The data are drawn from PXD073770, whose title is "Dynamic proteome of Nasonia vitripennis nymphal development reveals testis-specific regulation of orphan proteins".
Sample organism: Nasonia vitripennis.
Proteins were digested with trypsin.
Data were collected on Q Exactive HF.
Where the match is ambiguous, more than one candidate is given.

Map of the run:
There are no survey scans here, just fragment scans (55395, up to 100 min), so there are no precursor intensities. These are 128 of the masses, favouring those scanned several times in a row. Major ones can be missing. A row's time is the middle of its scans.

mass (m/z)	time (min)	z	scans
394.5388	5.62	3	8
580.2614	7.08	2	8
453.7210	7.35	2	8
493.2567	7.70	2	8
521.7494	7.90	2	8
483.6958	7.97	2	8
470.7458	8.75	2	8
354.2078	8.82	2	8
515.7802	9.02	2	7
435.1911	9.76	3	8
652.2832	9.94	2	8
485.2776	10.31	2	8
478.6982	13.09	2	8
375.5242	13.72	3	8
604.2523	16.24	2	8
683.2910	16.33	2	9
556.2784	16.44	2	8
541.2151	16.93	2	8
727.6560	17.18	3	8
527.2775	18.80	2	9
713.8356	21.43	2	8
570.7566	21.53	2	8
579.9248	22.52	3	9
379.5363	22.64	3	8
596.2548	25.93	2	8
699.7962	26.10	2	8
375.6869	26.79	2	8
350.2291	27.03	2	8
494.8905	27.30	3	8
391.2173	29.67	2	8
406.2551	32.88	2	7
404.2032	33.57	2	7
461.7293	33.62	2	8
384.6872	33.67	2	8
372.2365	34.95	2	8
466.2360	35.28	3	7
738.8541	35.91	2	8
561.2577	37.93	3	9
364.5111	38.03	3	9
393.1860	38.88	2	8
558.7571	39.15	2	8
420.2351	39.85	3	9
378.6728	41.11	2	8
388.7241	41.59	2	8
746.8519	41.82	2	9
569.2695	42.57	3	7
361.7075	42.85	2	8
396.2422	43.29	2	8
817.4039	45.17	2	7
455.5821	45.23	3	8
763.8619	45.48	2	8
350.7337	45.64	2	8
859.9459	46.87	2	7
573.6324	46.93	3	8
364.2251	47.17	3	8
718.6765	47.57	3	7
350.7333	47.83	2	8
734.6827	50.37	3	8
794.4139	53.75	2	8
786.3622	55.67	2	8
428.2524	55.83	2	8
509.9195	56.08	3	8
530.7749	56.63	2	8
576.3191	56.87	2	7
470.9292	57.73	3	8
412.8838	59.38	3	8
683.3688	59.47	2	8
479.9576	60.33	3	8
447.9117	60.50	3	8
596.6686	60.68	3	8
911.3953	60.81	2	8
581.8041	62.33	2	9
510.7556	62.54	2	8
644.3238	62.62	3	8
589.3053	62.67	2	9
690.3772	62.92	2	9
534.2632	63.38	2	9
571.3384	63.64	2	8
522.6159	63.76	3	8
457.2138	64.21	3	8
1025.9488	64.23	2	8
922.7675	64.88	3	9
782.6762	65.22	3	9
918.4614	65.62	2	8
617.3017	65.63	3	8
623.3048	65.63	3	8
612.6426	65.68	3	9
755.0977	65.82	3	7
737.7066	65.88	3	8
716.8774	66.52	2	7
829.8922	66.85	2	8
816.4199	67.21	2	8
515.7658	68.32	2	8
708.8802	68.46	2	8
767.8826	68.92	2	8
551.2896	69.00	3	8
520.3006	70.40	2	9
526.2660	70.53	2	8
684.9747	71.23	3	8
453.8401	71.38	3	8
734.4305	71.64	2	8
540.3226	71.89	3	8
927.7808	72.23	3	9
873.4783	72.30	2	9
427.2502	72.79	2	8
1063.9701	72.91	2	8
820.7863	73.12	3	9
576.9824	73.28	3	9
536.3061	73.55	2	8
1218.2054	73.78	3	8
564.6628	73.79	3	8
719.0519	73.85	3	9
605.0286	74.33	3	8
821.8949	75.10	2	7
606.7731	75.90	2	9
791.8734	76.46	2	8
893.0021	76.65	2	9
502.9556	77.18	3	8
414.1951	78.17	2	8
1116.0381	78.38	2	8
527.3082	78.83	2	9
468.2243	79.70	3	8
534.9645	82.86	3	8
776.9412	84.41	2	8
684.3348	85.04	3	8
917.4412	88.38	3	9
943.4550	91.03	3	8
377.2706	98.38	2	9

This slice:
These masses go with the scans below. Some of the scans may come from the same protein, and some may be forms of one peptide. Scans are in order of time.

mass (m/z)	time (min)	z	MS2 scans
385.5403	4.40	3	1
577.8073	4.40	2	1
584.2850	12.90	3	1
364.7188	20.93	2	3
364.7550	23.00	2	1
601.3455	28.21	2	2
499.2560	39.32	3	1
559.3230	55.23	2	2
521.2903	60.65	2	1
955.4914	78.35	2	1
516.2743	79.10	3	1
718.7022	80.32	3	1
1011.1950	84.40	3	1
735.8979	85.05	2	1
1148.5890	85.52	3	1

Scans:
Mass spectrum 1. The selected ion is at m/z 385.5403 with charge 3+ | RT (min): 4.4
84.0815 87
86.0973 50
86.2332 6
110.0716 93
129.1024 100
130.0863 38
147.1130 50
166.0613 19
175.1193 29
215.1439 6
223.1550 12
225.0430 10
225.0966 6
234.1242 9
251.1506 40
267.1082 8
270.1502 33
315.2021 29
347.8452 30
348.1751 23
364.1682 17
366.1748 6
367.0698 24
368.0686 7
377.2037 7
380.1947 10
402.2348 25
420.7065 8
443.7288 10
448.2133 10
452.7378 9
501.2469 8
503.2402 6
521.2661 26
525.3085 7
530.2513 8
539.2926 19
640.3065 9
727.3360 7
Assignment: LHEVHHSPAK
Confidence: very high
Source protein: Protein NATD1 (A0A7M7Q2T1)
Ion assignments:
129.1024,y1-H2O
110.0716,immonium H
84.0815,immonium K-NH3
147.1130,y1
86.0973,immonium L/I
251.1506,b2
130.0863,y1-NH3
270.1502,y5 2+
347.8452,y9 3+
315.2021,y3
521.2661,y9 2+
402.2348,y4
539.2926,y5
223.1550,a2
443.7288,y8-H2O 2+
380.1947,b3
452.7378,y8 2+
420.7065,b7 2+
267.1082,internal-HE
503.2402,internal-HEVH
225.0966,internal-HS
366.1748,internal-HEV

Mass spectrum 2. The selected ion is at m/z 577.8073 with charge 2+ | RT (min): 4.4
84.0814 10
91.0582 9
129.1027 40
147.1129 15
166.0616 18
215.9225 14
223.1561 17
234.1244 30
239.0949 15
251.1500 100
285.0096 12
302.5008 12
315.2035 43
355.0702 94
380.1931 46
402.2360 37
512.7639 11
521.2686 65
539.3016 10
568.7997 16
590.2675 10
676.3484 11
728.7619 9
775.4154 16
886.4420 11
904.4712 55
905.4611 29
The same neutral mass as scan 1, at another charge and at about the same time. Recurring here: scan 1's b2, b3, y1, y3, y4, y5 and y9 2+.
Assignment: LHEVHHSPAK
Confidence: very high
Source protein: Protein NATD1 (A0A7M7Q2T1)
Ion assignments:
251.1500,b2
521.2686,y9 2+
904.4712,y8
380.1931,b3
315.2035,y3
129.1027,y1-H2O
402.2360,y4
223.1561,a2
775.4154,y7
568.7997,parent-H2O 2+
147.1129,y1
676.3484,y6
886.4420,y8-H2O
539.3016,y5
84.0814,immonium K-NH3

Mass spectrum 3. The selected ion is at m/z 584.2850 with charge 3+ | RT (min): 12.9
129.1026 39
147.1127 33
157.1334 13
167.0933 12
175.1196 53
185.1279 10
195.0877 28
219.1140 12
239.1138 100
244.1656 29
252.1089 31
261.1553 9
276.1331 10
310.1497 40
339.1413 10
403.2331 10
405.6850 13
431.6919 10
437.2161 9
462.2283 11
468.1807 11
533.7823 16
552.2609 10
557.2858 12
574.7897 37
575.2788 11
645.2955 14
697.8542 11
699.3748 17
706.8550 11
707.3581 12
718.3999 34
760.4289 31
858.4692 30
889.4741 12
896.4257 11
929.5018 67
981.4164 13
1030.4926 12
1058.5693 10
Assignment: SGGHEGISHETQKLDR
Confidence: high
Source protein: glutaminase (A0A7M7ITK3)
Ion assignments:
175.1196,y1
760.4289,y6
889.4741,y7
707.3581,y12 2+ isotope
557.2858,y9 2+
706.8550,y12 2+
697.8542,y12-H2O 2+
468.1807,b5
339.1413,b4
431.6919,b9 2+
403.2331,y3

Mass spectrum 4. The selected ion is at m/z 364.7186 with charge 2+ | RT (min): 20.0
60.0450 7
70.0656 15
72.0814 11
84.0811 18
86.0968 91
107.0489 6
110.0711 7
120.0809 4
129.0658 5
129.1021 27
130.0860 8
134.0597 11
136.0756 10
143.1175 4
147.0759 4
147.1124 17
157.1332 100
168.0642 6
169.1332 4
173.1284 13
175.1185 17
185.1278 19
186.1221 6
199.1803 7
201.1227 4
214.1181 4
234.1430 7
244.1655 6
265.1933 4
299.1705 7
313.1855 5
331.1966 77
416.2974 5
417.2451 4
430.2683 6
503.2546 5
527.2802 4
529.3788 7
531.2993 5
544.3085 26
Assignment: AINVPSK
Confidence: very high
Source protein: Protein NATD1 (A0A7M7Q2T1)
Ion assignments:
157.1332,a2
86.0968,immonium L/I
331.1966,y3
129.1021,y1-H2O
544.3085,y5
185.1278,b2
84.0811,immonium K-NH3
147.1124,y1
70.0656,immonium P
72.0814,immonium V
130.0860,y1-NH3
299.1705,b3
60.0450,immonium S
234.1430,y2
430.2683,y4
186.1221,internal-NV-CO
313.1855,y3-H2O
214.1181,internal-NV
527.2802,y5-NH3

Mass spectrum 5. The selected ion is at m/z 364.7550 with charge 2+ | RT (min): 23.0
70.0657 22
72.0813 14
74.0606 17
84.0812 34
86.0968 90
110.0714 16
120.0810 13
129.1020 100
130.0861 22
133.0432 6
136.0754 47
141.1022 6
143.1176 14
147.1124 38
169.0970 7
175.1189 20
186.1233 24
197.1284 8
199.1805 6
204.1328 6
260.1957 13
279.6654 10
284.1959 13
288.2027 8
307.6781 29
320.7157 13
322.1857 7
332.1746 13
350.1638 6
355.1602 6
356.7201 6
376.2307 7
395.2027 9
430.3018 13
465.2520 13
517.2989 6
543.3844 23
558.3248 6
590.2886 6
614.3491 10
Assignment: GKLGLIK
Confidence: moderate
Ion assignments:
129.1020,y1-H2O
86.0968,immonium L/I
147.1124,y1
84.0812,immonium K-NH3
186.1233,b2
543.3844,y5
130.0861,y1-NH3
284.1959,internal-LGL
430.3018,y4
260.1957,y2
169.0970,b2-NH3

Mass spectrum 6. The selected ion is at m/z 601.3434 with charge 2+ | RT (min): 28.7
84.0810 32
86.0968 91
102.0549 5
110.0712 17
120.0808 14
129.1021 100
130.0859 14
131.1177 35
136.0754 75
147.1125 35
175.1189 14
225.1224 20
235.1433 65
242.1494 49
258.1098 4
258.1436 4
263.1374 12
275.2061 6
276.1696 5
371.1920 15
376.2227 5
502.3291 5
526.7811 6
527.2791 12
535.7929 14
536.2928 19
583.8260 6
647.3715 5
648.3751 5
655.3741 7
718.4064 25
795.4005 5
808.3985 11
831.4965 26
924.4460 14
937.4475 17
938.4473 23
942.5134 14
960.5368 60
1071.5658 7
Assignment: LQELTDNLKK
Confidence: very high
Source protein: glutaminase (A0A7M7ITK3)
Ion assignments:
129.1021,y1-H2O
86.0968,immonium L/I
960.5368,y8
242.1494,b2
147.1125,y1
84.0810,immonium K-NH3
831.4965,y7
718.4064,y6
225.1224,b2-NH3
536.2928,y9-NH3 2+
371.1920,b3
942.5134,y8-H2O
535.7929,y9-H2O 2+
130.0859,y1-NH3
1071.5658,y9-NH3
275.2061,y2
102.0549,immonium E
502.3291,y4
258.1098,internal-QE

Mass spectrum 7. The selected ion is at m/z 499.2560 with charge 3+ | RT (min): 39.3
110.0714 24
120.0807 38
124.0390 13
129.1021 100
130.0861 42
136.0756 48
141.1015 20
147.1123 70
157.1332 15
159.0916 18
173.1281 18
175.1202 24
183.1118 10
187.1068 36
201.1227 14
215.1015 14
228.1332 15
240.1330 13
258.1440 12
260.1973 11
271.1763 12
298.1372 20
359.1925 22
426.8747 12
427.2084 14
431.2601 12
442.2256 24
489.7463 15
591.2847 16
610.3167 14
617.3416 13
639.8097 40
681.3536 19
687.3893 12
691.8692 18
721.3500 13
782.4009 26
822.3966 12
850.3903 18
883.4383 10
Assignment: no peptide assigned

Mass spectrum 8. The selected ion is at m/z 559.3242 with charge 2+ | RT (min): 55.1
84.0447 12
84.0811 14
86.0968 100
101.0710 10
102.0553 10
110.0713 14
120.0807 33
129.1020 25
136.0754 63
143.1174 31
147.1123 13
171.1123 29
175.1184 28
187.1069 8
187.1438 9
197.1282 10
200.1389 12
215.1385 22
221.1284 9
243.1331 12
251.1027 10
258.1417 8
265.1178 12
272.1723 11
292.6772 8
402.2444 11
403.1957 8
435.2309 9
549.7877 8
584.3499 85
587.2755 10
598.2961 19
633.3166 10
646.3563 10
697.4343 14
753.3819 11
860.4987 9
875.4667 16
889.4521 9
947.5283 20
Assignment: VASYIPQLAR
Confidence: very high
Source protein: glutaminase (A0A7M7ITK3)
Ion assignments:
86.0968,immonium L/I
584.3499,y5
136.0754,immonium Y
143.1174,a2
171.1123,b2
175.1184,y1
947.5283,y8
697.4343,y6
84.0447,immonium Q-NH3
101.0710,immonium Q
251.1027,internal-SY
860.4987,y7
403.1957,b4-H2O
258.1417,b3
292.6772,y5 2+

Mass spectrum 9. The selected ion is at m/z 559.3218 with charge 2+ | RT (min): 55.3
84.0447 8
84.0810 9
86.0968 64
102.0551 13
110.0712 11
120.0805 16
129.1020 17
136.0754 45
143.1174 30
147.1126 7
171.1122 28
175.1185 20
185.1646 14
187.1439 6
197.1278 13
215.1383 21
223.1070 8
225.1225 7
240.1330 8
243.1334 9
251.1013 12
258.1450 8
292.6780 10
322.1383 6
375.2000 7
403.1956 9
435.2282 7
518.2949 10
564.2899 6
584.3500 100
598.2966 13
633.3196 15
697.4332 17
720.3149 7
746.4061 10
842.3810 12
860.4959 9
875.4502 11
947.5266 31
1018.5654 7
Same precursor as scan 8 and at about the same time. Shared peaks include scan 8's b2, b3, y1, y5, y5 2+, y6, y7 and y8.
Assignment: VASYIPQLAR
Confidence: very high
Source protein: glutaminase (A0A7M7ITK3)
Ion assignments:
584.3500,y5
86.0968,immonium L/I
136.0754,immonium Y
947.5266,y8
143.1174,a2
171.1122,b2
175.1185,y1
697.4332,y6
251.1013,internal-SY
292.6780,y5 2+
403.1956,b4-H2O
860.4959,y7
223.1070,internal-SY-CO
240.1330,b3-H2O
84.0447,immonium Q-NH3
258.1450,b3
1018.5654,y9
322.1383,internal-ASY

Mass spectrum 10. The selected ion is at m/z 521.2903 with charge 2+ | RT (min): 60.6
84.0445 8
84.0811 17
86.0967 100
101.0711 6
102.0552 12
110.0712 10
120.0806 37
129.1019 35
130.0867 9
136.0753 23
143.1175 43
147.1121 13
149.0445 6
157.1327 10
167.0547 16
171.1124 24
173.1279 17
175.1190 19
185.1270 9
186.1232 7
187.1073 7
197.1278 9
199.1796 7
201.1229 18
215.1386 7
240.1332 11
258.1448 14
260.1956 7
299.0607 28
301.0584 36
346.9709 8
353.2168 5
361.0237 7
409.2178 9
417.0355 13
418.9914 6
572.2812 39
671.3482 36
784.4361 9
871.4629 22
Assignment: GLSLVYAYR
Confidence: very high
Source protein: Farnesyl pyrophosphate synthase (A0A7M7QIS0)
Ion assignments:
86.0967,immonium L/I
143.1175,a2
572.2812,y4
671.3482,y5
171.1124,b2
136.0753,immonium Y
871.4629,y7
175.1190,y1
201.1229,internal-LS
173.1279,internal-LS-CO
258.1448,b3
240.1332,b3-H2O
409.2178,y3
784.4361,y6
353.2168,b4-H2O

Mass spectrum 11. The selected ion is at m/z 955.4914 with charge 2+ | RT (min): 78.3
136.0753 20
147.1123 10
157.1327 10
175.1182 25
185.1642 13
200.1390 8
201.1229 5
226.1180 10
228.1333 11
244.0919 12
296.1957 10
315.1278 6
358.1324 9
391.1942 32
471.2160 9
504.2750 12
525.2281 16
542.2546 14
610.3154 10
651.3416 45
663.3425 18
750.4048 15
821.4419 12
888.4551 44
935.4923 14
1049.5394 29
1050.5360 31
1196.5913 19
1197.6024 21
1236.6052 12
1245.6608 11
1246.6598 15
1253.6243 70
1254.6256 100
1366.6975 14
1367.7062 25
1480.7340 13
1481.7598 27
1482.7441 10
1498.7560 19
Assignment: LAGGENLGFNNAVFLSER selected as M+2
Confidence: very high
Source protein: glutaminase (A0A7M7ITK3)
Ion assignments:
1254.6256,y11 isotope
1253.6243,y11
651.3416,y5
391.1942,y3
1050.5360,y9 isotope
1049.5394,y9
1367.7062,y12 isotope
175.1182,y1
1197.6024,y10 isotope
1196.5913,y10
525.2281,b6-NH3
750.4048,y6
542.2546,b6
1366.6975,y12
935.4923,y8
1480.7340,y13
244.0919,internal-EN
821.4419,y7
1236.6052,y11-NH3
504.2750,y4
228.1333,internal-NL
157.1327,a2
358.1324,internal-GGEN
200.1390,internal-NL-CO
315.1278,internal-AGGE
201.1229,internal-LS

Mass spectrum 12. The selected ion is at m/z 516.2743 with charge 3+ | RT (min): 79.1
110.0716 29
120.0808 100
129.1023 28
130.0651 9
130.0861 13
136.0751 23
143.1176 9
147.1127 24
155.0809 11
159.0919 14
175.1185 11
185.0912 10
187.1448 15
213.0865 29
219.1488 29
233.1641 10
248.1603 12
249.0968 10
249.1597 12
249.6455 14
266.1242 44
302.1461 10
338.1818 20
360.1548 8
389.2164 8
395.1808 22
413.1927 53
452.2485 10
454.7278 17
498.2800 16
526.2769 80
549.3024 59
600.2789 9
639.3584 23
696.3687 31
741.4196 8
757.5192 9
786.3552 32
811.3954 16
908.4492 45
Assignment: HQFIIPDFPGFTK
Confidence: very high
Source protein: glutaminase (A0A7M7ITK3)
Ion assignments:
120.0808,immonium F
526.2769,b4
549.3024,y5
413.1927,b3
908.4492,y8
266.1242,b2
696.3687,y6
213.0865,internal-PD
110.0716,immonium H
129.1023,y1-H2O
147.1127,y1
639.3584,b5
395.1808,b3-H2O
454.7278,y8 2+
498.2800,a4
811.3954,y7
130.0861,y1-NH3
248.1603,y2
155.0809,internal-PG
185.0912,internal-PD-CO
452.2485,y4
249.0968,b2-NH3
389.2164,internal-QFI
360.1548,internal-PDF

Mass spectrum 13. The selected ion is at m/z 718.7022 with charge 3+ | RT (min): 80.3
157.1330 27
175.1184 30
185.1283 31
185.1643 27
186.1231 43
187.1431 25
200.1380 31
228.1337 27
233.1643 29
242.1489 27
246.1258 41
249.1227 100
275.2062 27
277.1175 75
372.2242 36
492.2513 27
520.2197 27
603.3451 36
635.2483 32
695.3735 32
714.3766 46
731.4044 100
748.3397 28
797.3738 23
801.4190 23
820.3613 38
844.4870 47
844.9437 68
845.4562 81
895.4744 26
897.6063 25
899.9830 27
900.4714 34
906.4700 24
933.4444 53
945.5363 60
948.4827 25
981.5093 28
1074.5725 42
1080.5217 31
Assignment: GKPC[Carbamidomethyl]YVDLFETLQQNTLK
Confidence: high
Source protein: Farnesyl pyrophosphate synthase (A0A7M7QIS0)
Ion assignments:
731.4044,y6
945.5363,y8
933.4444,b8
844.4870,y7
714.3766,y6-NH3
186.1231,b2
1074.5725,y9
820.3613,b7
603.3451,y5
635.2483,internal-PC[Carbamidomethyl]YVD
1080.5217,b9
520.2197,internal-PC[Carbamidomethyl]YV

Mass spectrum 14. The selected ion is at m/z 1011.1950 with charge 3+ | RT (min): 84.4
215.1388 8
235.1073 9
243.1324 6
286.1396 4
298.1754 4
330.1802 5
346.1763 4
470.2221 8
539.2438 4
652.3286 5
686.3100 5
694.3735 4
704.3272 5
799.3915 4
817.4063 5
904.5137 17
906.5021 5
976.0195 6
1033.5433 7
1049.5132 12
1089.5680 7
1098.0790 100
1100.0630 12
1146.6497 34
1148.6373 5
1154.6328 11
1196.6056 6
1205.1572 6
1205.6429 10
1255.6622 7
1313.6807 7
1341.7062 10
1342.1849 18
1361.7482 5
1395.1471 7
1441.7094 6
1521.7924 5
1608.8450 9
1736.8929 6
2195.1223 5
Assignment: FSIGDTTIPFTLQSC[Carbamidomethyl]SKPLTYAIALER selected as M+2
Confidence: high
Source protein: glutaminase (A0A7M7ITK3)
Ion assignments:
1098.0790,y19 2+
1146.6497,y10
1154.6328,y20 2+
1341.7062,y24 2+
1608.8450,y14
235.1073,b2
215.1388,internal-TI
1089.5680,y19-NH3 2+
1255.6622,y22 2+
976.0195,y17 2+
243.1324,internal-LE
1205.1572,y21 2+
1736.8929,y15
817.4063,b8-H2O
330.1802,b3-H2O
1521.7924,y13
2195.1223,b20
704.3272,b7-H2O
286.1396,internal-IGD
346.1763,internal-PFT

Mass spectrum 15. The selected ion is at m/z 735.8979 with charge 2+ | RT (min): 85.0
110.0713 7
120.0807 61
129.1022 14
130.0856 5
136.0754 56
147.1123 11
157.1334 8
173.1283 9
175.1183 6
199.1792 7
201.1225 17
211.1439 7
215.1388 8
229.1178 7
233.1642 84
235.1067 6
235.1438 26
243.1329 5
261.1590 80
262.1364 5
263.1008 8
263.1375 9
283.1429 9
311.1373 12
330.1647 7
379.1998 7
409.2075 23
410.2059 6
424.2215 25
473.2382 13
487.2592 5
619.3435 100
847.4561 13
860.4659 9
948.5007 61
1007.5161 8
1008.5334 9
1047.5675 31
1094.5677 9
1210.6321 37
Assignment: IFYVTLDPIFDK
Confidence: very high
Source protein: Protein NATD1 (A0A7M7Q2T1)
Ion assignments:
619.3435,y5
233.1642,a2
261.1590,b2
120.0807,immonium F
948.5007,y8
136.0754,immonium Y
1210.6321,y10
1047.5675,y9
235.1438,internal-YV-CO
424.2215,b3
409.2075,y3
201.1225,internal-VT
129.1022,y1-H2O
847.4561,y7
473.2382,internal-DPIF
311.1373,internal-FY
147.1123,y1
283.1429,internal-FY-CO
263.1375,internal-YV
173.1283,internal-VT-CO
215.1388,internal-TL
263.1008,internal-FD
229.1178,internal-LD
211.1439,internal-PI
330.1647,internal-TLD
410.2059,internal-FYV
235.1067,internal-FD-CO
130.0856,y1-NH3
262.1364,y2

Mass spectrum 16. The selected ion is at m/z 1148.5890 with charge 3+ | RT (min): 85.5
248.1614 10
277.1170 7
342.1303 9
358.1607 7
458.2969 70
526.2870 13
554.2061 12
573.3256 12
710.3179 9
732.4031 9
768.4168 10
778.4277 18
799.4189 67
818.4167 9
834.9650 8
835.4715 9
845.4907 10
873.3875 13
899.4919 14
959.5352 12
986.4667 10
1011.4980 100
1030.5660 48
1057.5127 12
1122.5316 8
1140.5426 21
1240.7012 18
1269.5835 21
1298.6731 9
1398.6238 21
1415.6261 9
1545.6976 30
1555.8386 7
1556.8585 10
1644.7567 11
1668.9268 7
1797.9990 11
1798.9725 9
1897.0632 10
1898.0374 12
Assignment: IVGPEHVLNAPISLDLEVFEEEPDPEDPLTK selected as M+2
Confidence: very high
Source protein: Protein NATD1 (A0A7M7Q2T1)
Ion assignments:
1011.4980,y9
458.2969,y4
799.4189,y7
1030.5660,b10
1545.6976,y13
1140.5426,y10
1269.5835,y11
1398.6238,y12
1240.7012,b12
778.4277,b15 2+
899.4919,b17 2+
526.2870,internal-PISLD
573.3256,y5
959.5352,b9
554.2061,internal-PDPED
1644.7567,y14
1897.0632,b18
248.1614,y2
845.4907,b8
732.4031,b7
835.4715,b16 2+ isotope
342.1303,internal-EPD
1122.5316,y10-H2O
834.9650,b16 2+
1555.8386,b15
277.1170,internal-FE
1668.9268,b16
358.1607,internal-DLE

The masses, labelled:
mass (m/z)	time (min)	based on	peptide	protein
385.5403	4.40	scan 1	LHEVHHSPAK	Protein NATD1 (A0A7M7Q2T1)
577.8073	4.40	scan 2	LHEVHHSPAK	Protein NATD1 (A0A7M7Q2T1)
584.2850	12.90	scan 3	SGGHEGISHETQKLDR	glutaminase (A0A7M7ITK3)
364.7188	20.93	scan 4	AINVPSK	Protein NATD1 (A0A7M7Q2T1)
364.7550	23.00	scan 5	GKLGLIK (uncertain)	-
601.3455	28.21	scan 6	LQELTDNLKK	glutaminase (A0A7M7ITK3)
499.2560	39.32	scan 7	not assigned	-
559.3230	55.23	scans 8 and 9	VASYIPQLAR	glutaminase (A0A7M7ITK3)
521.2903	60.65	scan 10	GLSLVYAYR	Farnesyl pyrophosphate synthase (A0A7M7QIS0)
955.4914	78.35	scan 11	LAGGENLGFNNAVFLSER selected as M+2	glutaminase (A0A7M7ITK3)
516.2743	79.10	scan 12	HQFIIPDFPGFTK	glutaminase (A0A7M7ITK3)
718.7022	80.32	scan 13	GKPC[Carbamidomethyl]YVDLFETLQQNTLK	Farnesyl pyrophosphate synthase (A0A7M7QIS0)
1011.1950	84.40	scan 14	FSIGDTTIPFTLQSC[Carbamidomethyl]SKPLTYAIALER selected as M+2	glutaminase (A0A7M7ITK3)
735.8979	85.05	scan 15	IFYVTLDPIFDK	Protein NATD1 (A0A7M7Q2T1)
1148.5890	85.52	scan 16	IVGPEHVLNAPISLDLEVFEEEPDPEDPLTK selected as M+2	Protein NATD1 (A0A7M7Q2T1)

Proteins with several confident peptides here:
- Scans 1, 2, 4, 15 and 16: 4 peptides of Protein NATD1 (A0A7M7Q2T1). These scans cover residues 26-35, 37-48, 65-71 and 119-149 of its 153 residues.
- Scans 3, 6, 8, 9, 11, 12 and 14: 6 peptides of glutaminase (A0A7M7ITK3). These scans cover residues 125-134, 139-154, 174-186, 203-212, 230-256 and 326-343 of its 667 residues.
- Scans 10 and 13: 2 peptides of Farnesyl pyrophosphate synthase (A0A7M7QIS0). These scans cover residues 111-119 and 199-216 of its 404 residues.